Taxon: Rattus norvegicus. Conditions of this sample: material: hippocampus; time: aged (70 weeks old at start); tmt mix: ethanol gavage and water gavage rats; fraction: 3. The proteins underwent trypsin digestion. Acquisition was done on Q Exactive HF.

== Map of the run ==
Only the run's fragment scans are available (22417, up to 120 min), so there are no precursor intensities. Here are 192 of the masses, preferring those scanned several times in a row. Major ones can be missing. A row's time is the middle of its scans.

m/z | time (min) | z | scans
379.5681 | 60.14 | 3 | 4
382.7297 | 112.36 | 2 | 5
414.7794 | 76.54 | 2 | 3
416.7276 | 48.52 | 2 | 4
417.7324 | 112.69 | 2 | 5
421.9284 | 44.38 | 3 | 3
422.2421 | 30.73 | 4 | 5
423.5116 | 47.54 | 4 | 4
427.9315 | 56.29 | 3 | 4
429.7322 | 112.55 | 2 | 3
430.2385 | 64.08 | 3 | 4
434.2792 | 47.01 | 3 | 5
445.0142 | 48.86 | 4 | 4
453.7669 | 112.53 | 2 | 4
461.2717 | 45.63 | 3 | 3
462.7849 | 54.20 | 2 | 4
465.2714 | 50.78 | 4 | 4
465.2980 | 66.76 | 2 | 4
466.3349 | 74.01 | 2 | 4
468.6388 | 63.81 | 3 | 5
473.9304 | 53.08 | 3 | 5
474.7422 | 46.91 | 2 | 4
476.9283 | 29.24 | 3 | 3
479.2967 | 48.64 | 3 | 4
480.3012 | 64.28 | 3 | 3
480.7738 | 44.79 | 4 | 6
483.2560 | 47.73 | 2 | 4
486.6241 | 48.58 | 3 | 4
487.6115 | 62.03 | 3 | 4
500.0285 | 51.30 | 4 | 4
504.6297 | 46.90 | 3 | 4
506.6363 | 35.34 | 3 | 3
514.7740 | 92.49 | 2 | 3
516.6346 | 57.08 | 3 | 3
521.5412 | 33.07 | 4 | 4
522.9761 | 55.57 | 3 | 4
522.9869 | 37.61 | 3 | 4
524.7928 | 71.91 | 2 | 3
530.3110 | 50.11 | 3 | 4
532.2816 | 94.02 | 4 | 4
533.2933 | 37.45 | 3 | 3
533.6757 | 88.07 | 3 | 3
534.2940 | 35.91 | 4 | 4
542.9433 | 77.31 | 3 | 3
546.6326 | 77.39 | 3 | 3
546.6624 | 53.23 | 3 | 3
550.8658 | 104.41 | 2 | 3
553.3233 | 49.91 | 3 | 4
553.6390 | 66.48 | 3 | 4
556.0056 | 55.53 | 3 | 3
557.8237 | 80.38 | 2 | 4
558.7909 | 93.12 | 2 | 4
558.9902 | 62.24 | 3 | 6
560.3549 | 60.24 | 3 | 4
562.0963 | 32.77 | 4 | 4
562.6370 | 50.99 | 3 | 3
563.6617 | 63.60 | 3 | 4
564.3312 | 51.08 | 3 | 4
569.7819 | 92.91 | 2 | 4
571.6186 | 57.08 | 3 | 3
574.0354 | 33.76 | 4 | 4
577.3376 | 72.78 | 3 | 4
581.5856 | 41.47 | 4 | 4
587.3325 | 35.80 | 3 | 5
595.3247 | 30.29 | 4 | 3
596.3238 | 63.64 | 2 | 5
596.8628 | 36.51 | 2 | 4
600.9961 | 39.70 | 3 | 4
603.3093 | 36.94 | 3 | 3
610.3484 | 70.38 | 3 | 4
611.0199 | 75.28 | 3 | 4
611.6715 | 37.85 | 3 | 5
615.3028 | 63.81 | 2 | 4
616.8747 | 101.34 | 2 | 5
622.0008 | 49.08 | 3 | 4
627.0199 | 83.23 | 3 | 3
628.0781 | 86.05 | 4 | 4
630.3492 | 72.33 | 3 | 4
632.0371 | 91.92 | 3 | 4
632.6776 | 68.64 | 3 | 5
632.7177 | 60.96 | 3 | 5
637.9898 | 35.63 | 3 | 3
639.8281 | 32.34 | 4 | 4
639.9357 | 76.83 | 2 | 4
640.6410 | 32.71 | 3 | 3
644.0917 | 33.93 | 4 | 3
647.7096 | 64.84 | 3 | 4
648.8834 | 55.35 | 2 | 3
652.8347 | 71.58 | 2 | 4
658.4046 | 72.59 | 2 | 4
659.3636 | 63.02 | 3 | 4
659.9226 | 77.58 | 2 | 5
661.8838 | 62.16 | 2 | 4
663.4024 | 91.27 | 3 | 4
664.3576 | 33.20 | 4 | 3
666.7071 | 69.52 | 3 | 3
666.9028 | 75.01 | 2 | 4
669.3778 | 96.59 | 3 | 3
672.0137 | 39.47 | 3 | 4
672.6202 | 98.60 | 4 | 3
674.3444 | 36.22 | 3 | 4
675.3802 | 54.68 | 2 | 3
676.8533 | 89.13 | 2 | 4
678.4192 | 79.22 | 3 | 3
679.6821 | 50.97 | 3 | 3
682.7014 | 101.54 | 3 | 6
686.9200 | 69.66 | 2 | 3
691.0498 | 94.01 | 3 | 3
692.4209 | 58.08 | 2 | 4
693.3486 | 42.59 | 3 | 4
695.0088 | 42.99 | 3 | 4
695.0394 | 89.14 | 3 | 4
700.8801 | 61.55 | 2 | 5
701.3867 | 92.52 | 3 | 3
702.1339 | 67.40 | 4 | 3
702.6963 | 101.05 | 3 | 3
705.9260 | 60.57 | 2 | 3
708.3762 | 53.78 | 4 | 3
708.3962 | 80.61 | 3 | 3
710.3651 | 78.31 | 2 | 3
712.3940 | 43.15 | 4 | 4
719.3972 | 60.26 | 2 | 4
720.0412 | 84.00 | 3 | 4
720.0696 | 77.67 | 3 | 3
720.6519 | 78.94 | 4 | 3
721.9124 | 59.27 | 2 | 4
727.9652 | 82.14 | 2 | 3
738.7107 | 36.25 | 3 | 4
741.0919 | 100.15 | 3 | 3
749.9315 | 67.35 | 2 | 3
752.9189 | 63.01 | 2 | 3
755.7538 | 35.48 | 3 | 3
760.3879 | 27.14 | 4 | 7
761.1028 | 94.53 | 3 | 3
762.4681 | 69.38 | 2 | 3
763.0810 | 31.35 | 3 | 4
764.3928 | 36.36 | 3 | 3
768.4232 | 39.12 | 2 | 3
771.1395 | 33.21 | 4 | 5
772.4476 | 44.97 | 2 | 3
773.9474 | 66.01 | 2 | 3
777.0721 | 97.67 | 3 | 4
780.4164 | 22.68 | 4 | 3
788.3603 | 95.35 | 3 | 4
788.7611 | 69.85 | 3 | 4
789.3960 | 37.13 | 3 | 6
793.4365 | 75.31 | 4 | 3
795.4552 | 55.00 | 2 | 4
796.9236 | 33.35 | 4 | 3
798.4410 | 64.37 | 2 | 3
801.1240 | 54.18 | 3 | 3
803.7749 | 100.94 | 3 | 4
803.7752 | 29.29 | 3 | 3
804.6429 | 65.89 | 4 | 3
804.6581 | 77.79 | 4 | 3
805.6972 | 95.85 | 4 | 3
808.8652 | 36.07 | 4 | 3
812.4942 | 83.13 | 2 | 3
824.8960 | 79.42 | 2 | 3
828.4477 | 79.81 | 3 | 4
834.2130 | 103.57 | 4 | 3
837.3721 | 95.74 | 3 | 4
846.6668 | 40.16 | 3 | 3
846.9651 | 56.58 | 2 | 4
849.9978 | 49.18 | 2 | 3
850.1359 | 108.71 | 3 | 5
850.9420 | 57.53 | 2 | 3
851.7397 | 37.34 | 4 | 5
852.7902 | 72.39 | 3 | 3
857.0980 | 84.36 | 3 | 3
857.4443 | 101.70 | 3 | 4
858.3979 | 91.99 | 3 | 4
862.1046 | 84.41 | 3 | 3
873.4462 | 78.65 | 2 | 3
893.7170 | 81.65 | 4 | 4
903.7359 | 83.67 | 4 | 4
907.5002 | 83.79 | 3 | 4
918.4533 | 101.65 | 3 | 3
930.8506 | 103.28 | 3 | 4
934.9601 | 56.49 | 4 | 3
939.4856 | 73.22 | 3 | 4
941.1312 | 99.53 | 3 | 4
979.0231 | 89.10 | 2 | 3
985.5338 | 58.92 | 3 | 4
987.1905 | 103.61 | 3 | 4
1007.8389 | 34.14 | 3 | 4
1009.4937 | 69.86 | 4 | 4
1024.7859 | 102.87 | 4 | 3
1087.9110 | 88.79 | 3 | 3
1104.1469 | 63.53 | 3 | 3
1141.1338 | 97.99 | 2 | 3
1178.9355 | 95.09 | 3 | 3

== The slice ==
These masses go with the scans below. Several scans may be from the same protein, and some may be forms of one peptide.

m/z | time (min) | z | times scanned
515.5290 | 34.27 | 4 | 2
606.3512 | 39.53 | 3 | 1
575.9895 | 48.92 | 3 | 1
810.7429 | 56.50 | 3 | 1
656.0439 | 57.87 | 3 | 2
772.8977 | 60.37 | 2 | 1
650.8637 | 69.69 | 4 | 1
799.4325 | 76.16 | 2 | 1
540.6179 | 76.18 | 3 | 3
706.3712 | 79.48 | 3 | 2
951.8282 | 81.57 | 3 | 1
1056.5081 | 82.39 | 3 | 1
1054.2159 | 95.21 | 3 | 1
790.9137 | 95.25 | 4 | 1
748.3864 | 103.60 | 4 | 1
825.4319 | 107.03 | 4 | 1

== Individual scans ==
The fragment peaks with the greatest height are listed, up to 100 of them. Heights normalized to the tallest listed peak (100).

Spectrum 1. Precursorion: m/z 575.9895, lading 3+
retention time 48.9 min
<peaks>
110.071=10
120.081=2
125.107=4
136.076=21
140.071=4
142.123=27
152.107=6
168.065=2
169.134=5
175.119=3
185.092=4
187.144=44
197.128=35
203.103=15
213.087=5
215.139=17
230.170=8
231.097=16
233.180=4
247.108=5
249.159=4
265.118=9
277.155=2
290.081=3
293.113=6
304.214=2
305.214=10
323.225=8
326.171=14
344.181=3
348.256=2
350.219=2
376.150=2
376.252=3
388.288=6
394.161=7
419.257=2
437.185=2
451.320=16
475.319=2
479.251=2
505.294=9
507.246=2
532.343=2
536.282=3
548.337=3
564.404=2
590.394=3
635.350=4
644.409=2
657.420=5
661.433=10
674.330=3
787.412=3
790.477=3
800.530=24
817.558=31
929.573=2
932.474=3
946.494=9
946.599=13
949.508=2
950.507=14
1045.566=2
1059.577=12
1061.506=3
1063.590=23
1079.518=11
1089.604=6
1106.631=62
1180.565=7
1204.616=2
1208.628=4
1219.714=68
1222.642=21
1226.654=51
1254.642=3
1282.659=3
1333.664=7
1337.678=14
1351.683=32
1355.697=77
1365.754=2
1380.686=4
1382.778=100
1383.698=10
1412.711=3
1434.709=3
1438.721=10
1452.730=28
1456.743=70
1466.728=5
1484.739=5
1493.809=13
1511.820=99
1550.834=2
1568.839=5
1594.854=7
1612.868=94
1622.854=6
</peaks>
Assignment: ITEYLC(+57.02)EPLRK(+304.21) - 99%
Annotation: 1382.778 = y8, 1511.820 = y9, 1612.868 = y10, 1219.714 = y7, 1106.631 = y6, 187.144 = a2, 197.128 = b2-H2O, 817.558 = y4, 800.530 = y4-NH3, 136.076 = immonium Y, 215.139 = b2, 451.320 = y1, 231.097 = TE internal, 203.103 = TE-CO internal, 326.171 = b3-H2O, 946.599 = y5, 1493.809 = y9-H2O, 305.214 = cleaved tag, 265.118 = EY-CO internal, 394.161 = TEY internal, 1594.854 = y10-H2O, 1089.604 = y6-NH3, 293.113 = EY internal, 213.087 = TE-H2O internal, 249.159 = YL-CO internal, 590.394 = y2-NH3, 290.081 = C(+57.02)E internal, 344.181 = b3, 277.155 = YL internal, 929.573 = y5-NH3, 437.185 = YLC(+57.02) internal, 304.214 = y2++, 479.251 = a4, 1365.754 = y8-NH3, 507.246 = b4, 376.150 = TEY-H2O internal

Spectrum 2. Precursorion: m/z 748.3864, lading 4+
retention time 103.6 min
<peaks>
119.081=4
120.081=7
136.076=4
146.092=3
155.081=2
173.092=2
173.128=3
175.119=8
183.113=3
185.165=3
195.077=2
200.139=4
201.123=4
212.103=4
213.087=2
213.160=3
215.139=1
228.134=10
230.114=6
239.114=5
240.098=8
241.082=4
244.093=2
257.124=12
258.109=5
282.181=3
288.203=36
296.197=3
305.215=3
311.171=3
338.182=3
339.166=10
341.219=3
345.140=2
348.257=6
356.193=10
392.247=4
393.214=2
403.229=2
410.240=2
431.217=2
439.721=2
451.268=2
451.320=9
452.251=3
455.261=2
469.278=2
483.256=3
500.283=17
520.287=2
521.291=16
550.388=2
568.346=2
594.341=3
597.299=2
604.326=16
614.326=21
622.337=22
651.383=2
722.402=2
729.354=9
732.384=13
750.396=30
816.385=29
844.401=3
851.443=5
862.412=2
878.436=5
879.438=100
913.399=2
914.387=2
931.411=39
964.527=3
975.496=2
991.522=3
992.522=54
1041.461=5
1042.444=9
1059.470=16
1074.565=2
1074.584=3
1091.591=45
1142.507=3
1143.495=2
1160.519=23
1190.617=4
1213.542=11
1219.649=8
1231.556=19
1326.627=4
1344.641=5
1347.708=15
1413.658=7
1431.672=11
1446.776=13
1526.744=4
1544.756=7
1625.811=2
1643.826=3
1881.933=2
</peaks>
Assignment: (+304.21)-SETQELVQQVLSLATQDSDNPDLR - 99%
Annotation: 879.438 = b5, 992.522 = b6, 1091.591 = b7, 931.411 = y8, 288.203 = y2, 750.396 = b4, 816.385 = y7, 1160.519 = y10, 622.337 = b3, 614.326 = y5, 1231.556 = y11, 500.283 = y4, 521.291 = b2, 604.326 = b3-H2O, 1059.470 = y9, 1347.708 = b9, 1446.776 = b10, 732.384 = b4-H2O, 257.124 = QQ internal, 1213.542 = y11-H2O, 1431.672 = y13, 228.134 = VQ internal, 356.193 = VQQ internal, 729.354 = y6, 1042.444 = y9-NH3, 175.119 = y1, 1219.649 = b8, 240.098 = QE-H2O internal, 1544.756 = y14, 1413.658 = y13-H2O, 230.114 = TQ internal, 1344.641 = y12, 258.109 = QE internal, 1041.461 = y9-H2O, 851.443 = a5, 201.123 = LS internal, 1526.744 = y14-H2O, 212.103 = NP internal, 1326.627 = y12-H2O, 392.247 = b1, 200.139 = VQ-CO internal, 183.113 = LS-H2O internal, 341.219 = LVQ internal, 1643.826 = y15, 185.165 = LV-CO internal, 1142.507 = y10-H2O, 305.215 = cleaved tag, 173.128 = LS-CO internal, 594.341 = a3, 483.256 = y4-NH3, 964.527 = a6, 213.160 = LV internal, 722.402 = a4, 1881.933 = y17-H2O, 345.140 = TQD internal, 403.229 = y3, 469.278 = LVQQ internal, 244.093 = QD internal, 862.412 = b5-NH3, 975.496 = b6-NH3, 913.399 = y8-H2O, 914.387 = y8-NH3, 455.261 = VQQV internal, 213.087 = PD internal, 173.092 = AT internal, 597.299 = y5-NH3, 1074.565 = b7-NH3, 155.081 = AT-H2O internal, 1625.811 = y15-H2O, 1143.495 = y10-NH3

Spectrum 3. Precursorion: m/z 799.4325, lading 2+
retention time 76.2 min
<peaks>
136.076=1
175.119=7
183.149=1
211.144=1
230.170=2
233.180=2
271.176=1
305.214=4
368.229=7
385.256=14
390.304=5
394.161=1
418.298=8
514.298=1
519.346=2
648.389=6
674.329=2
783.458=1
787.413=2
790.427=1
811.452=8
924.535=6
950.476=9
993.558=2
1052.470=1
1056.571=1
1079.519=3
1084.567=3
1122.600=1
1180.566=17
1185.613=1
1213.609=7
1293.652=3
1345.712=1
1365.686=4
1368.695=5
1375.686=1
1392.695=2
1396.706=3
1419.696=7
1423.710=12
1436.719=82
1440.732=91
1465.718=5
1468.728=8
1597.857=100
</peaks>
Assignment: (+304.21)-ITEYLC(+57.02)EPLR - 99%
Annotation: 1597.857 = precursor, 1180.566 = y9, 385.256 = y3, 950.476 = y7, 811.452 = b4, 418.298 = b1, 175.119 = y1, 368.229 = y3-NH3, 1213.609 = b7, 924.535 = b5, 648.389 = b3, 390.304 = a1, 305.214 = cleaved tag, 1079.519 = y8, 1084.567 = b6, 787.413 = y6, 674.329 = y5, 519.346 = b2, 790.427 = precursor-H2O++, 136.076 = immonium Y, 514.298 = y4, 783.458 = a4, 1185.613 = a7, 271.176 = y2-NH3, 1056.571 = a6, 394.161 = TEY internal

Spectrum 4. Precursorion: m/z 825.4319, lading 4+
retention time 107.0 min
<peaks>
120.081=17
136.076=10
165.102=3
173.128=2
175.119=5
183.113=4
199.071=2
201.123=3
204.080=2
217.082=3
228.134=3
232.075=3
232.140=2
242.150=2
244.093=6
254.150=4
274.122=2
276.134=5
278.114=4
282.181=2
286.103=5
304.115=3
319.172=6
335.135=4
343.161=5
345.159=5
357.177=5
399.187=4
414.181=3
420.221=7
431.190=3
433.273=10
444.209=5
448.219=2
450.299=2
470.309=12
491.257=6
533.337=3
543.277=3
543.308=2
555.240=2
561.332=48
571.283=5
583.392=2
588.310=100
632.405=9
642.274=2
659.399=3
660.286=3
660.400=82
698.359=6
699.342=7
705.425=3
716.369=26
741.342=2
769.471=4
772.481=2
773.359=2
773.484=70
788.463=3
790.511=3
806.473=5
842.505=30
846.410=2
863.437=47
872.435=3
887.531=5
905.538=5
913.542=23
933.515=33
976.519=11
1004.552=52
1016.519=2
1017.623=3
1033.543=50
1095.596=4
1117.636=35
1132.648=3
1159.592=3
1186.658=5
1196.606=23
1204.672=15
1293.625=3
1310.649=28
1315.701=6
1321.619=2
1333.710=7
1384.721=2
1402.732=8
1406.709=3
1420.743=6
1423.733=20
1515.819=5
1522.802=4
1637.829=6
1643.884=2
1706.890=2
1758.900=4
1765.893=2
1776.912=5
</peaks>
Assignment: (+304.21)-QQVLC(+57.02)ALSESLQDVLNYGLFQPATSGR - 99%
Annotation: 588.310 = y6, 660.400 = b3, 773.484 = b4, 1004.552 = b6, 1033.543 = y10, 561.332 = b2, 863.437 = y8, 1117.636 = b7, 933.515 = b5, 1310.649 = y12, 716.369 = y7, 1196.606 = y11, 1423.733 = y13, 120.081 = immonium F, 1204.672 = b8, 976.519 = y9, 433.273 = b1, 136.076 = immonium Y, 632.405 = a3, 1402.732 = b10-H2O, 420.221 = y4, 1333.710 = b9, 699.342 = y7-NH3, 244.093 = QD internal, 319.172 = y3, 698.359 = y7-H2O, 1420.743 = b10, 1315.701 = b9-H2O, 491.257 = y5, 1637.829 = y15, 276.134 = FQ internal, 345.159 = LC(+57.02)A internal, 571.283 = y6-NH3, 175.119 = y1, 1515.819 = b11-H2O, 286.103 = SES-H2O internal, 444.209 = SLQD internal, 357.177 = LQD internal, 1186.658 = b8-H2O, 1776.912 = b13, 343.161 = QDV internal, 1758.900 = b13-H2O, 1522.802 = y14, 278.114 = NY internal, 183.113 = LS-H2O internal, 335.135 = NYG internal, 201.123 = LS internal, 232.075 = C(+57.02)A internal, 228.134 = QV internal, 1293.625 = y12-NH3, 304.115 = SES internal, 533.337 = a2, 1406.709 = y13-NH3, 217.082 = SE internal, 232.140 = y2, 1016.519 = y10-NH3, 1643.884 = b12-H2O, 1765.893 = y16, 173.128 = LS-CO internal, 274.122 = LC(+57.02) internal, 199.071 = SE-H2O internal, 204.080 = C(+57.02)A-CO internal, 846.410 = y8-NH3, 242.150 = LQ internal, 448.219 = LNYG internal
Another precursor seems to contribute: (+304.21)-TLWTVLDAIDQM(+15.99)WLPVVR, charge 3, m/z 826.12; its peaks: 470.309 = y4, 583.392 = y5, 705.425 = b3, 769.471 = y6, 806.473 = b4, 905.538 = b5, 1159.592 = y9

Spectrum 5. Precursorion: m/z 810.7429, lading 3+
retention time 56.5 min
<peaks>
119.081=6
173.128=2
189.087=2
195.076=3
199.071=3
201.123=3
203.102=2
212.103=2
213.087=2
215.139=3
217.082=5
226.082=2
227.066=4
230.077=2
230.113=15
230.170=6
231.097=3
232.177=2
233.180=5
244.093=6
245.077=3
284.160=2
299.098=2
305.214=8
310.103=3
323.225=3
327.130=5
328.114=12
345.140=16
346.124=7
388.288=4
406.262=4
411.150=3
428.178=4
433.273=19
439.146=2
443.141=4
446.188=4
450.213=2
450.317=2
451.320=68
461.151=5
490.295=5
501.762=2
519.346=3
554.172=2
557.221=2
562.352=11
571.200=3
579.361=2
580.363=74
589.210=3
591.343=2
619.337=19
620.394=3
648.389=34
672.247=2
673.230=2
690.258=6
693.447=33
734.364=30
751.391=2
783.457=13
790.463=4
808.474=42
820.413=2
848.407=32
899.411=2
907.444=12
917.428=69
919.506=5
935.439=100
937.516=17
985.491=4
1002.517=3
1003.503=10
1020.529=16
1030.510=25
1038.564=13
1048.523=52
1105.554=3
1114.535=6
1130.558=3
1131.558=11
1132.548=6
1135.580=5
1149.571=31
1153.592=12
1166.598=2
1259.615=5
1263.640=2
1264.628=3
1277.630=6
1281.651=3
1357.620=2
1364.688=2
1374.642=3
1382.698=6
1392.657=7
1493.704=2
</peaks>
Assignment: (+304.21)-QGEDNSITQDTEDLEK(+304.21) - 99%
Annotation: 935.439 = b6, 580.363 = y2, 917.428 = b6-H2O, 451.320 = y1, 1048.523 = b7, 808.474 = y4, 693.447 = y3, 848.407 = b5, 1149.571 = b8, 734.364 = b4, 1030.510 = b7-H2O, 619.337 = b3, 433.273 = b1, 937.516 = y5, 345.140 = TQD internal, 1020.529 = a7, 230.113 = TQ internal, 1038.564 = y6, 1153.592 = y7, 328.114 = DTE-H2O internal, 907.444 = a6, 1131.558 = b8-H2O, 562.352 = y2-H2O, 305.214 = cleaved tag, 346.124 = DTE internal, 1392.657 = b10, 1277.630 = b9, 1132.548 = b8-NH3, 244.093 = QD internal, 1382.698 = y9, 327.130 = TQD-H2O internal, 919.506 = y5-H2O, 217.082 = DT internal, 1135.580 = y7-H2O, 461.151 = DTED internal, 490.295 = b2, 1259.615 = b9-H2O, 790.463 = y4-H2O, 227.066 = ED-H2O internal, 446.188 = TQDT internal, 231.097 = TE internal, 201.123 = SI internal, 1281.651 = y8, 1374.642 = b10-H2O, 245.077 = ED internal, 215.139 = IT internal, 199.071 = DT-H2O internal, 1264.628 = y8-NH3, 591.343 = a3, 1364.688 = y9-H2O, 820.413 = a5, 1263.640 = y8-H2O, 212.103 = TQ-H2O internal, 1493.704 = b11, 203.102 = TE-CO internal, 230.077 = DN internal, 173.128 = SI-CO internal, 189.087 = DT-CO internal, 213.087 = TE-H2O internal

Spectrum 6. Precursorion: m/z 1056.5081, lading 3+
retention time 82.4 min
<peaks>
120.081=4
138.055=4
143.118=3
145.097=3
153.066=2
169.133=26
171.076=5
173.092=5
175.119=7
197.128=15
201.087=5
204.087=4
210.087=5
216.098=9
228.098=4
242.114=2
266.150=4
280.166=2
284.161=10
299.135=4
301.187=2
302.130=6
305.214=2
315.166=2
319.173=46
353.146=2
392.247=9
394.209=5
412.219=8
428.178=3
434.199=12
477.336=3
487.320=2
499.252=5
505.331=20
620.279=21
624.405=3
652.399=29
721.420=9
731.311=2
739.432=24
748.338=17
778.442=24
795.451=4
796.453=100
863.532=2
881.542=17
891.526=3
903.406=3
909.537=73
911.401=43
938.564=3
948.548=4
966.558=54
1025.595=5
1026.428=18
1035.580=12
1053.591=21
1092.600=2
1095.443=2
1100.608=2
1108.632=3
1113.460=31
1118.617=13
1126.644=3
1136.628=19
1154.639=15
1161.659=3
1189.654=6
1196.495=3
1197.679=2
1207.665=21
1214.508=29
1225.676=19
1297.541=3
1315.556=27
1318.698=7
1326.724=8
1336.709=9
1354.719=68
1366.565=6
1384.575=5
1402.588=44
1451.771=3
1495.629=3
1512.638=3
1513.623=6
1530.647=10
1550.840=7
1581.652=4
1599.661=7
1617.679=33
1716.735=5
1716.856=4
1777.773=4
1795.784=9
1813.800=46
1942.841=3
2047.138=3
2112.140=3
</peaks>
Assignment: (+304.21)-SIFSGIGSTAEPVSQSTTSDYQWDGSR - 99%
Annotation: 796.453 = b5, 909.537 = b6, 1354.719 = b11, 966.558 = b7, 1813.800 = y16, 319.173 = y3, 1402.588 = y12, 911.401 = y7, 1617.679 = y14, 1113.460 = y9, 652.399 = b3, 1214.508 = y10, 1315.556 = y11, 169.133 = PV-CO internal, 739.432 = b4, 778.442 = b5-H2O, 620.279 = y5, 1053.591 = b8, 1207.665 = b10-H2O, 505.331 = b2, 1225.676 = b10, 1136.628 = b9-H2O, 1026.428 = y8, 881.542 = a6, 748.338 = y6, 197.128 = PV internal, 1154.639 = b9, 1035.580 = b8-H2O, 434.199 = y4, 1530.647 = y13, 284.161 = PVS internal, 1795.784 = y16-H2O, 392.247 = b1, 721.420 = b4-H2O, 1336.709 = b11-H2O, 216.098 = SQ internal, 1326.724 = a11, 412.219 = PVSQ internal, 175.119 = y1, 1550.840 = b13, 1599.661 = y14-H2O, 302.130 = y5-NH3++, 1513.623 = y13-NH3, 1025.595 = a8, 1384.575 = y12-H2O, 201.087 = AE internal, 173.092 = TA internal, 499.252 = PVSQS internal, 1716.735 = y15, 266.150 = PVS-H2O internal, 120.081 = immonium F, 948.548 = b7-H2O, 1451.771 = b12, 1512.638 = y13-H2O, 145.097 = TA-CO internal, 1942.841 = y17, 938.564 = a7, 624.405 = a3, 1297.541 = y11-H2O, 477.336 = a2, 891.526 = b6-H2O, 1196.495 = y10-H2O, 1126.644 = a9, 1197.679 = a10, 315.166 = VSQ internal, 1095.443 = y9-H2O, 305.214 = cleaved tag, 487.320 = b2-H2O, 731.311 = y6-NH3

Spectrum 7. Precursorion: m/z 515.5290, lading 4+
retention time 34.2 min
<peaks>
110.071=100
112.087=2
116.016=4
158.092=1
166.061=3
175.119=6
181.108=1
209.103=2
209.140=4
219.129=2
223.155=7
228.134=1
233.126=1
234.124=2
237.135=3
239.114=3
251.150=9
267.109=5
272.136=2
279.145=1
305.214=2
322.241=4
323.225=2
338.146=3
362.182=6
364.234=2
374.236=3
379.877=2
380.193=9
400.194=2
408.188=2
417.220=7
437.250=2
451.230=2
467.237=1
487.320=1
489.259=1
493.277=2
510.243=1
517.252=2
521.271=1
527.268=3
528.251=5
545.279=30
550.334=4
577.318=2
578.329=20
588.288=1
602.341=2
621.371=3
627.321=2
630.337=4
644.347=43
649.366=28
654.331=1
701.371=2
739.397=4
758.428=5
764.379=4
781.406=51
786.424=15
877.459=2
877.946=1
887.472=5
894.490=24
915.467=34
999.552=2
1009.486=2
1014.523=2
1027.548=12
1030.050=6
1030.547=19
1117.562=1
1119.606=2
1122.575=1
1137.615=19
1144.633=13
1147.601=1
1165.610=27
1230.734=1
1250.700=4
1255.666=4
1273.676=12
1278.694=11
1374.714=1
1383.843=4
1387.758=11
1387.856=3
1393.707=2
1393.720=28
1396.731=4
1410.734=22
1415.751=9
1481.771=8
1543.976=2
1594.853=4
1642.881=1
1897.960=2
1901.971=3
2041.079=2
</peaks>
Assignment: (+304.21)-C(+57.02)LAHELHLHVQQNR - 99%
Annotation: 110.071 = immonium H, 781.406 = y6, 644.347 = y5, 915.467 = b5, 545.279 = y4, 649.366 = b3, 1165.610 = b7, 894.490 = y7, 1410.734 = y11, 578.329 = b2, 1137.615 = a7, 786.424 = b4, 1144.633 = y9, 1273.676 = y10, 1387.758 = a9, 1278.694 = b8, 251.150 = LH internal, 1415.751 = b9, 380.193 = HEL internal, 1481.771 = y12, 223.155 = LH-CO internal, 417.220 = y3, 1030.050 = precursor++, 175.119 = y1, 362.182 = HEL-H2O internal, 758.428 = a4, 528.251 = y4-NH3, 267.109 = HE internal, 887.472 = a5, 764.379 = y6-NH3, 1594.853 = y13, 1255.666 = y10-H2O, 550.334 = a2, 209.140 = HV-CO internal, 1250.700 = a8, 621.371 = a3, 338.146 = AHE internal, 237.135 = HV internal, 239.114 = HE-CO internal, 527.268 = y4-H2O, 272.136 = y2-NH3, 209.103 = AH internal, 437.250 = a1, 517.252 = HELH internal, 400.194 = y3-NH3, 364.234 = LHL internal, 877.459 = y7-NH3, 305.214 = cleaved tag, 1014.523 = y8-NH3, 493.277 = ELHL internal, 1393.707 = y11-NH3, 627.321 = y5-NH3, 451.230 = LAHE internal, 112.087 = immonium R-NH3, 181.108 = AH-CO internal, 1147.601 = b7-H2O, 158.092 = y1-NH3, 228.134 = VQ internal, 1642.881 = b11

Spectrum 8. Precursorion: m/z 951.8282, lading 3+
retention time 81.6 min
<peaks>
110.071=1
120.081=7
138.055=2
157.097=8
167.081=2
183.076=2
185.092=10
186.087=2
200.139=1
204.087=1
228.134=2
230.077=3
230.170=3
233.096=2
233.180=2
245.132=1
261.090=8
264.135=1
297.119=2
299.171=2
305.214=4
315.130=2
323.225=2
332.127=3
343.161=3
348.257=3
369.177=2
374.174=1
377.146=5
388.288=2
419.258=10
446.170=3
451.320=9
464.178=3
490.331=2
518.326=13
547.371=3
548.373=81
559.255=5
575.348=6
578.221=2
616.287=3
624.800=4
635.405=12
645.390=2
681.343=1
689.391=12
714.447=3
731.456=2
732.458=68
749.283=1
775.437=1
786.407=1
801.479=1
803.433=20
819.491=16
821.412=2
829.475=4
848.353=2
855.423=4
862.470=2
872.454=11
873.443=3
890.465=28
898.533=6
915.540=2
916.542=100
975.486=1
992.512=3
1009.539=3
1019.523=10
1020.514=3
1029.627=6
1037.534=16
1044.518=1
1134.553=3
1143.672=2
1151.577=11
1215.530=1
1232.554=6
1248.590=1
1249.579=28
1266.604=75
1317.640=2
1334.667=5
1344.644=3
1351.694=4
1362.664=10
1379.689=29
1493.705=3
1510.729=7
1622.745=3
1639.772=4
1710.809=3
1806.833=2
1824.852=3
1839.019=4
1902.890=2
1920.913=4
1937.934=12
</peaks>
Assignment: (+304.21)-NVGNNSFNDIMEANLPSPSPK(+304.21) - 99%
Annotation: 916.542 = y6, 548.373 = y2, 1266.604 = b9, 732.458 = y4, 1379.689 = b10, 890.465 = b6, 1249.579 = b9-NH3, 803.433 = b5, 819.491 = y5, 1037.534 = b7, 518.326 = b2, 635.405 = y3, 1937.934 = b15, 689.391 = b4, 1151.577 = b8, 872.454 = b6-H2O, 185.092 = PS internal, 1019.523 = b7-H2O, 419.258 = b1, 1362.664 = b10-NH3, 451.320 = y1, 261.090 = ME internal, 157.097 = VG internal, 1510.729 = b11, 120.081 = immonium F, 1029.627 = y7, 898.533 = y6-H2O, 575.348 = b3, 377.146 = FND internal, 305.214 = cleaved tag, 1351.694 = a10, 1639.772 = b12, 1920.913 = b15-NH3, 446.170 = MEAN internal, 1009.539 = a7, 464.178 = SFND internal, 1824.852 = b14, 332.127 = MEA internal, 1710.809 = b13, 1622.745 = b12-NH3, 873.443 = b6-NH3, 1493.705 = b11-NH3, 1134.553 = b8-NH3, 343.161 = NDI internal, 714.447 = y4-H2O, 1020.514 = b7-NH3, 230.077 = ND internal, 299.171 = ANL internal, 369.177 = PSPS internal, 167.081 = PS-H2O internal, 315.130 = EAN internal, 297.119 = EAN-H2O internal, 490.331 = a2, 186.087 = AN internal, 1143.672 = y8, 233.096 = ME-CO internal, 862.470 = a6, 228.134 = NL internal, 1806.833 = b14-H2O, 200.139 = NL-CO internal, 786.407 = b5-NH3, 801.479 = y5-H2O, 1248.590 = b9-H2O, 374.174 = IME internal, 775.437 = a5, 245.132 = IM internal

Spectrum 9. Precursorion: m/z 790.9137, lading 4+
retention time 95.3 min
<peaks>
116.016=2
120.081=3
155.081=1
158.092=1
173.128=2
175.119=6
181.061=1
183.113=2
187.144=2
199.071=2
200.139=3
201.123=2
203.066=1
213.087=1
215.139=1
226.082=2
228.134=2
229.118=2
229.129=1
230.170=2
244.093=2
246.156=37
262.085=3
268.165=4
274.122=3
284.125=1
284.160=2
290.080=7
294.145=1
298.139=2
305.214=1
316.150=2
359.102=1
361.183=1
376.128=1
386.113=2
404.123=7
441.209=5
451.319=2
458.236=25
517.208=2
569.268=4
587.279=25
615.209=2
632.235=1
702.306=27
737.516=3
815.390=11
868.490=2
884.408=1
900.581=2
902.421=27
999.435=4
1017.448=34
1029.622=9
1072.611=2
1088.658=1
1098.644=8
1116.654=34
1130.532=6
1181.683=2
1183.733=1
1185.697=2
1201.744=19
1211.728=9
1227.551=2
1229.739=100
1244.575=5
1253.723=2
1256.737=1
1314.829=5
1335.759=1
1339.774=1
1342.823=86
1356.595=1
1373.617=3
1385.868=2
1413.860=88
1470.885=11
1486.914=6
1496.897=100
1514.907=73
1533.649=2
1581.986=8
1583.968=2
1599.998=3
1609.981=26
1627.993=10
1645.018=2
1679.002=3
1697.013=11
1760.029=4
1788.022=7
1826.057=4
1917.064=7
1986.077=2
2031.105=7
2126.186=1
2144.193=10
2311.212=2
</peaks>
Assignment: (+304.21)-K(+304.21)YESIIATLC(+57.02)ENLDSLDEPDAR - 99%
Annotation: 1229.739 = b5, 1496.897 = b8-H2O, 1413.860 = b7, 1342.823 = b6, 1514.907 = b8, 246.156 = y2, 1017.448 = y9, 1116.654 = b4, 702.306 = y6, 902.421 = y8, 1609.981 = b9-H2O, 458.236 = y4, 587.279 = y5, 1201.744 = a5, 815.390 = y7, 1627.993 = b9, 2144.193 = b13, 1211.728 = b5-H2O, 1029.622 = b3, 1098.644 = b4-H2O, 1917.064 = b11, 290.080 = C(+57.02)E internal, 404.123 = C(+57.02)EN internal, 2031.105 = b12, 1788.022 = b10, 1130.532 = y10, 175.119 = y1, 1486.914 = a8, 1314.829 = a6, 441.209 = y4-NH3, 1244.575 = y11, 1760.029 = a10, 999.435 = y9-H2O, 569.268 = y5-H2O, 200.139 = NL-CO internal, 737.516 = b1, 1599.998 = a9, 262.085 = C(+57.02)E-CO internal, 274.122 = LC(+57.02) internal, 1373.617 = y12, 187.144 = TL-CO internal, 517.208 = LC(+57.02)EN internal, 228.134 = NL internal, 173.128 = SI-CO internal, 226.082 = EN-H2O internal, 900.581 = b2, 183.113 = SI-H2O internal, 1385.868 = a7, 1533.649 = y13, 244.093 = EN internal, 229.118 = LD internal, 201.123 = SI internal, 386.113 = C(+57.02)EN-H2O internal, 1227.551 = y11-NH3, 316.150 = LDS internal, 298.139 = LDS-H2O internal, 884.408 = y8-H2O, 1088.658 = a4, 2126.186 = b13-H2O, 158.092 = y1-NH3, 1356.595 = y12-NH3, 305.214 = cleaved tag, 361.183 = y3, 229.129 = y2-NH3, 213.087 = PD internal, 284.125 = PDA internal, 294.145 = y5++, 203.066 = DS internal, 215.139 = TL internal

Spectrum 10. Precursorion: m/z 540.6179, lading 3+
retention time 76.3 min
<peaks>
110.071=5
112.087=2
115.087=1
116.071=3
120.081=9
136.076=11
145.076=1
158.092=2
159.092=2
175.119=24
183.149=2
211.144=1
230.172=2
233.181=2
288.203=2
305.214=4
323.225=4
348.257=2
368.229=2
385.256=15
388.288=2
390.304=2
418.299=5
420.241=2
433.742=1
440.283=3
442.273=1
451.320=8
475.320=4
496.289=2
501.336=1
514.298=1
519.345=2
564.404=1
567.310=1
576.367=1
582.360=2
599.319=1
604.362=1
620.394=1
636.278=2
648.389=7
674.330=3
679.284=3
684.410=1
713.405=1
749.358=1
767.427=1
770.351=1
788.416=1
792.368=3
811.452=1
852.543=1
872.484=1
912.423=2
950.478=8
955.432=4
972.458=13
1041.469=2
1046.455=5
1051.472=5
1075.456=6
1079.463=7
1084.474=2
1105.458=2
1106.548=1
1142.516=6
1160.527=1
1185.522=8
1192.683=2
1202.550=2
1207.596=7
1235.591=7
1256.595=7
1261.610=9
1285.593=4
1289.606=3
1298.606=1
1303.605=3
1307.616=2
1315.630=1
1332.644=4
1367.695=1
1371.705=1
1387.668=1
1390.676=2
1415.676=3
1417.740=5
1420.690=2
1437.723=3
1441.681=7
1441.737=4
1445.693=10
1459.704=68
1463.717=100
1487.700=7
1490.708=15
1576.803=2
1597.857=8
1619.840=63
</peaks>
Assignment: no confident match

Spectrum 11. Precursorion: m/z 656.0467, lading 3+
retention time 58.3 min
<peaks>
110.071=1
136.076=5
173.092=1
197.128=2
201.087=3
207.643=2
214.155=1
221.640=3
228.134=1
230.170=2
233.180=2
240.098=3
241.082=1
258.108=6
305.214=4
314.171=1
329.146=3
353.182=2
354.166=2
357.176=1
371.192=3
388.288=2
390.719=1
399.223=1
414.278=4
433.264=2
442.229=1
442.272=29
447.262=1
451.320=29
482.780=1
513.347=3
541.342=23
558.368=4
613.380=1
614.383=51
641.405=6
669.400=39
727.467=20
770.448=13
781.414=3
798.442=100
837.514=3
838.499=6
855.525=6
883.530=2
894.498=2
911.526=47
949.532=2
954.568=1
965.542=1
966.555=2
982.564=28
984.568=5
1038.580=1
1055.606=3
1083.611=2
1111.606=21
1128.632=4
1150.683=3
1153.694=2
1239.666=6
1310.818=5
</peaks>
Assignment: (+304.21)-HVQELAEQLYK(+304.21) - 99%
Annotation: 798.442 = b4, 614.383 = y2, 911.526 = b5, 669.400 = b3, 442.272 = b1, 451.320 = y1, 982.564 = b6, 541.342 = b2, 1111.606 = b7, 727.467 = y3, 770.448 = a4, 258.108 = QE internal, 838.499 = y4-NH3, 1239.666 = b8, 641.405 = a3, 855.525 = y4, 984.568 = y5, 136.076 = immonium Y, 414.278 = a1, 305.214 = cleaved tag, 1055.606 = y6, 240.098 = QE-H2O internal, 513.347 = a2, 837.514 = y4-H2O, 221.640 = b1++, 329.146 = AEQ internal, 201.087 = AE internal, 1150.683 = y7-H2O, 371.192 = QEL internal, 781.414 = b4-NH3, 1083.611 = a7, 883.530 = a5, 894.498 = b5-NH3, 966.555 = y5-H2O, 353.182 = QEL-H2O internal, 228.134 = VQ internal, 1038.580 = y6-NH3, 173.092 = AE-CO internal, 965.542 = b6-NH3, 954.568 = a6, 442.229 = QELA internal, 447.262 = b5-H2O++, 314.171 = ELA internal, 390.719 = b4-H2O++, 110.071 = immonium H, 357.176 = VQE internal, 482.780 = b6-H2O++

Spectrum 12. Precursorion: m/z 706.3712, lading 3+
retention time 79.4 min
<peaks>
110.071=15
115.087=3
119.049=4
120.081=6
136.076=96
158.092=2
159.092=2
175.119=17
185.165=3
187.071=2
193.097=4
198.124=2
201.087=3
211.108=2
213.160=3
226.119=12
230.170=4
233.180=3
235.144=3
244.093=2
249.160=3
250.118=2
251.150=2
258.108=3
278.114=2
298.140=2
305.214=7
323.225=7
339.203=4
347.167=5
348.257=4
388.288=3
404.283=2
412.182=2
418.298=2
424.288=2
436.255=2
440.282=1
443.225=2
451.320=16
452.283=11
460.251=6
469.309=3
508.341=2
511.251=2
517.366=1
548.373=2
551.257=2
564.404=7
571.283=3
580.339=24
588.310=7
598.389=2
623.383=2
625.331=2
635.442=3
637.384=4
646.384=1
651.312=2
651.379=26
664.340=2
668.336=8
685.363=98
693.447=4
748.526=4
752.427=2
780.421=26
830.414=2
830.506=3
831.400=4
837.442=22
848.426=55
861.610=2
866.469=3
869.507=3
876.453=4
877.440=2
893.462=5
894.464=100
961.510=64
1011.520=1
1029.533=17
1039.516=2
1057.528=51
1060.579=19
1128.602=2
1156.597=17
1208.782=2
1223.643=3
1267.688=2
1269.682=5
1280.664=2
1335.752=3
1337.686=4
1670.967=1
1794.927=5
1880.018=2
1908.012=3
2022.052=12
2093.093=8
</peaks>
Assignment: (+304.21)-FQAEGGYVLYPQIGDR - 99%
Annotation: 894.464 = b6, 685.363 = y6, 136.076 = immonium Y, 961.510 = y8, 848.426 = y7, 1057.528 = b7, 780.421 = b4, 651.379 = b3, 580.339 = b2, 837.442 = b5, 1060.579 = y9, 1029.533 = a7, 175.119 = y1, 1156.597 = b8, 226.119 = PQ internal, 452.283 = b1, 668.336 = y6-NH3, 305.214 = cleaved tag, 588.310 = y5, 460.251 = y4, 120.081 = immonium F, 347.167 = y3, 1269.682 = b9, 1337.686 = y12, 876.453 = b6-H2O, 339.203 = PQI internal, 831.400 = y7-NH3, 866.469 = a6, 1223.643 = y10, 185.165 = VL-CO internal, 201.087 = AE internal, 571.283 = y5-NH3, 258.108 = AEG internal, 213.160 = VL internal, 511.251 = PQIGD internal, 443.225 = y4-NH3, 1128.602 = a8, 752.427 = a4, 244.093 = EGG internal, 278.114 = GGY internal, 1039.516 = b7-H2O, 158.092 = y1-NH3, 1280.664 = y11, 623.383 = a3, 877.440 = b6-NH3, 198.124 = PQ-CO internal, 830.414 = y7-H2O, 424.288 = a1, 187.071 = EG internal

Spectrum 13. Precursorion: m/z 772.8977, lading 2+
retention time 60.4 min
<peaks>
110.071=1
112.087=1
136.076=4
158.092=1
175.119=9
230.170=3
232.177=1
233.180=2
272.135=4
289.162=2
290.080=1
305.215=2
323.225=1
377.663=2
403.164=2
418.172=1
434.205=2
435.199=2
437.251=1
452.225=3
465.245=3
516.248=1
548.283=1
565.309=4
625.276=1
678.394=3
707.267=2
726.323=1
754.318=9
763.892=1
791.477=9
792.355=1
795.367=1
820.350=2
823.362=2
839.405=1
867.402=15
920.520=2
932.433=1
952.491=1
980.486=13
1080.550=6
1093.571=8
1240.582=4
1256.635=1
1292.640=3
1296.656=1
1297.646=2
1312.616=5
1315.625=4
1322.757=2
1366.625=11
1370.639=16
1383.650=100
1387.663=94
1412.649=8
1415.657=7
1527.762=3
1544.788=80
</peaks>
Assignment: (+304.21)-C(+57.02)C(+57.02)ELLLYNR - 99%
Annotation: 1544.788 = precursor, 867.402 = b4, 980.486 = b5, 791.477 = y6, 754.318 = b3, 175.119 = y1, 1093.571 = b6, 1080.550 = y8, 136.076 = immonium Y, 565.309 = y4, 272.135 = y2-NH3, 452.225 = y3, 678.394 = y5, 465.245 = b1, 920.520 = y7, 305.215 = cleaved tag, 289.162 = y2, 435.199 = y3-NH3, 403.164 = C(+57.02)EL internal, 839.405 = a4, 158.092 = y1-NH3, 625.276 = b2, 763.892 = precursor-H2O++, 437.251 = a1, 516.248 = C(+57.02)ELL internal, 726.323 = a3, 548.283 = y4-NH3, 112.087 = immonium R-NH3, 1256.635 = b7, 952.491 = a5

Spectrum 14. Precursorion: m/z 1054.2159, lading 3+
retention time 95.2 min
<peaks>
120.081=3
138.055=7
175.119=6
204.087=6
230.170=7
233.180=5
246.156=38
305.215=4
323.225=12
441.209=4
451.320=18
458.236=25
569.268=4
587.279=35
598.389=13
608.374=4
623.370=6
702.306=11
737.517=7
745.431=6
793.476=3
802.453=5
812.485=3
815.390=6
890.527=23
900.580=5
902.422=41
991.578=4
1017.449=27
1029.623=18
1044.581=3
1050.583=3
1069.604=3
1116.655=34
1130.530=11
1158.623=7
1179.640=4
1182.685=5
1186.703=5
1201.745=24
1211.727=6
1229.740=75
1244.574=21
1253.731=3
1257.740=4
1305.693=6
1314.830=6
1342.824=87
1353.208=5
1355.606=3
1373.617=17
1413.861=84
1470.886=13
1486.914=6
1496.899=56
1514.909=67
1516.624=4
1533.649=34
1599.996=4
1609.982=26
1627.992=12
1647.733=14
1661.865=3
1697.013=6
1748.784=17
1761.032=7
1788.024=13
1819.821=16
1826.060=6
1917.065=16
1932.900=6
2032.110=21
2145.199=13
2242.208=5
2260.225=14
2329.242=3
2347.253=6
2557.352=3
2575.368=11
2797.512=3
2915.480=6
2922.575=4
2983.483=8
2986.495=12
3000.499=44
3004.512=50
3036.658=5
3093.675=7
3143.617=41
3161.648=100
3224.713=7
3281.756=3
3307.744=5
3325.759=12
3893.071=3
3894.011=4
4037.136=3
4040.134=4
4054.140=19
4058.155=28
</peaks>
The same neutral mass as scan 9, in a different charge state and at about the same time. Recurring here: that scan's y6, y7, y8, y9, y10, y11, y12 and y13.
Assignment: (+304.21)-K(+304.21)YESIIATLC(+57.02)ENLDSLDEPDAR - 99%
Annotation: 1342.824 = b6, 1413.861 = b7, 1229.740 = b5, 1514.909 = b8, 1496.899 = b8-H2O, 902.422 = y8, 246.156 = y2, 587.279 = y5, 1533.649 = y13, 1116.655 = b4, 1017.449 = y9, 1609.982 = b9-H2O, 458.236 = y4, 1201.745 = a5, 1244.574 = y11, 1029.623 = b3, 1373.617 = y12, 1917.065 = b11, 1788.024 = b10, 1627.992 = b9, 1130.530 = y10, 702.306 = y6, 737.517 = b1, 815.390 = y7, 175.119 = y1, 1314.830 = a6, 1211.727 = b5-H2O, 1486.914 = a8, 2915.480 = b20, 2242.208 = b14-NH3, 900.580 = b2, 305.215 = cleaved tag, 1516.624 = y13-NH3, 1599.996 = a9, 441.209 = y4-NH3, 569.268 = y5-H2O, 1355.606 = y12-H2O, 2329.242 = b15-NH3, 2557.352 = b17-NH3

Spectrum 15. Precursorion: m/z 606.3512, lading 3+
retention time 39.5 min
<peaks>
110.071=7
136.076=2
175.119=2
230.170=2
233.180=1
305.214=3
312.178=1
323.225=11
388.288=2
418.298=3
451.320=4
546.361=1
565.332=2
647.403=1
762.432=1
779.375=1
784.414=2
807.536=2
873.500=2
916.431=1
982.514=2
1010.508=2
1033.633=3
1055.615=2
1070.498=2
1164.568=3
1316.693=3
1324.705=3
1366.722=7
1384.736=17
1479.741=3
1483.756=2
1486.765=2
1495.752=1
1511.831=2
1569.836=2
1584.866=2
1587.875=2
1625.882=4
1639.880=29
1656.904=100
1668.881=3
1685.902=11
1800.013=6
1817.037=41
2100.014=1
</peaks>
Assignment: (+304.21)-LQSEPESIRK(+304.21) with a sodium ion in place of a proton (+21.982 Da); the site is not settled - 40%
Annotation: 1817.037 = precursor, 1366.722 = b9, 451.320 = y1, 305.214 = cleaved tag, 418.298 = b1, 1033.633 = y6, 1010.508 = b6, 784.414 = b4, 807.536 = y4, 982.514 = a6, 546.361 = b2

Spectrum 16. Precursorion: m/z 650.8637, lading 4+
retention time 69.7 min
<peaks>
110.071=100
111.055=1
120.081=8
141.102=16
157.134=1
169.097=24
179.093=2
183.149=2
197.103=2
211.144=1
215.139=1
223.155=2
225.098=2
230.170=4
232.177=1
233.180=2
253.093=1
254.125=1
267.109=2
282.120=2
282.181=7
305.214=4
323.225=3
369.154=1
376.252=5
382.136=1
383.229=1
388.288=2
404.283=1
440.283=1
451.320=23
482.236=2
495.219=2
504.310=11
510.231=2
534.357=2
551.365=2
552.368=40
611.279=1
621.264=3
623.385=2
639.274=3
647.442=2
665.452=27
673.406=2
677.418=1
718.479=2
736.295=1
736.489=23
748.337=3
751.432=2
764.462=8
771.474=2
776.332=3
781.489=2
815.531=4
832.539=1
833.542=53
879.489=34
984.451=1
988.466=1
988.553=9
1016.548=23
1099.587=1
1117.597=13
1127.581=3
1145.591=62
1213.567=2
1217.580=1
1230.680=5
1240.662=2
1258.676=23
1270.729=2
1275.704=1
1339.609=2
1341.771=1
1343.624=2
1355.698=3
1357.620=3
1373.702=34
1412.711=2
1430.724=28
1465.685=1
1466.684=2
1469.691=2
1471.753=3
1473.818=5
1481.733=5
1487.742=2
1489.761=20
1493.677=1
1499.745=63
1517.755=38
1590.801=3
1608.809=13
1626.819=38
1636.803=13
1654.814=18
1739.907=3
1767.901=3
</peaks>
Assignment: (+304.21)-AQFLDHEIDGSHLPALTK(+304.21) - 99%
Annotation: 110.071 = immonium H, 1499.745 = b11-H2O, 1145.591 = b7, 833.542 = y5, 552.368 = y2, 1517.755 = b11, 1626.819 = a12, 879.489 = b5, 1373.702 = b9, 1430.724 = b10, 665.452 = y3, 169.097 = PA internal, 1016.548 = b6, 451.320 = y1, 1258.676 = b8, 736.489 = y4, 1489.761 = a11, 1654.814 = b12, 141.102 = PA-CO internal, 1636.803 = b12-H2O, 1117.597 = a7, 504.310 = b2, 988.553 = a6, 764.462 = b4, 120.081 = immonium F, 282.181 = LPA internal, 376.252 = b1, 1230.680 = a8, 305.214 = cleaved tag, 815.531 = y5-H2O, 1767.901 = b13, 1739.907 = a13, 1127.581 = b7-H2O, 1355.698 = b9-H2O, 647.442 = y3-H2O, 623.385 = a3, 718.479 = y4-H2O, 1412.711 = b10-H2O, 197.103 = SH-CO internal, 282.120 = GSH internal, 225.098 = SH internal, 183.149 = LP-CO internal, 267.109 = HE internal, 1240.662 = b8-H2O, 534.357 = y2-H2O, 495.219 = LDHE internal, 211.144 = LP internal, 215.139 = LT internal, 382.136 = DHE internal, 253.093 = DH internal, 383.229 = PALT internal

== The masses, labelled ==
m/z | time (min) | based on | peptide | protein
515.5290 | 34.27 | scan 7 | (+304.21)-C(+57.02)LAHELHLHVQQNR | Sbf1
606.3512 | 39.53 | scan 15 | (+304.21)-LQSEPESIRK(+304.21) + a sodium ion in place of a proton (+21.982 Da) (site open) (only a guess) | Clta, if the peptide is right
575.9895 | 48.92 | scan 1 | ITEYLC(+57.02)EPLRK(+304.21) | Ap2b1 (or a close relative)
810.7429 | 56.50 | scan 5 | (+304.21)-QGEDNSITQDTEDLEK(+304.21) | Mtdh
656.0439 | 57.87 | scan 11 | (+304.21)-HVQELAEQLYK(+304.21) | Sbf1
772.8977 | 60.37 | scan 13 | (+304.21)-C(+57.02)C(+57.02)ELLLYNR | Shank1
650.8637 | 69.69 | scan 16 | (+304.21)-AQFLDHEIDGSHLPALTK(+304.21) | Shank1
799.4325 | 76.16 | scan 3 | (+304.21)-ITEYLC(+57.02)EPLR | Ap2b1 (or a close relative)
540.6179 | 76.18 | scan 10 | unlabelled | -
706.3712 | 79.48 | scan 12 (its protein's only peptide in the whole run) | (+304.21)-FQAEGGYVLYPQIGDR | Efnb3 (rests on one peptide)
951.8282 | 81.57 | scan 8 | (+304.21)-NVGNNSFNDIMEANLPSPSPK(+304.21) | Asap1
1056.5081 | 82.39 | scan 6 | (+304.21)-SIFSGIGSTAEPVSQSTTSDYQWDGSR | Mtdh
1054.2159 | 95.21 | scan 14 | (+304.21)-K(+304.21)YESIIATLC(+57.02)ENLDSLDEPDAR | Ap2b1
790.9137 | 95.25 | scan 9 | (+304.21)-K(+304.21)YESIIATLC(+57.02)ENLDSLDEPDAR | Ap2b1
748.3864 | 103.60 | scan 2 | (+304.21)-SETQELVQQVLSLATQDSDNPDLR | Ap2b1
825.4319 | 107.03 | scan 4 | (+304.21)-QQVLC(+57.02)ALSESLQDVLNYGLFQPATSGR | Shank1

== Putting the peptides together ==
- Scans 1, 2, 3, 9 and 14: 4 peptides of AP-2 complex subunit beta (Ap2b1, P62944). These scans cover residues 118-128, 424-445 and 497-520 of its 937 residues. 2 of the peptides could also come from a close relative.
- Scans 4, 13 and 16: 3 peptides of SH3 and multiple ankyrin repeat domains protein 1 (Shank1, Q9WV48). These scans cover residues 101-127, 296-304 and 2123-2140 of its 2167 residues.
- Scans 5 and 6: 2 peptides of Protein LYRIC (Mtdh, Q9Z1W6). These scans cover residues 343-369 and 451-466 of its 581 residues.
- Scans 7 and 11: 2 peptides of SET binding factor 1 (Sbf1, M0RAP5). These scans cover residues 466-476 and 600-613 of its 1893 residues.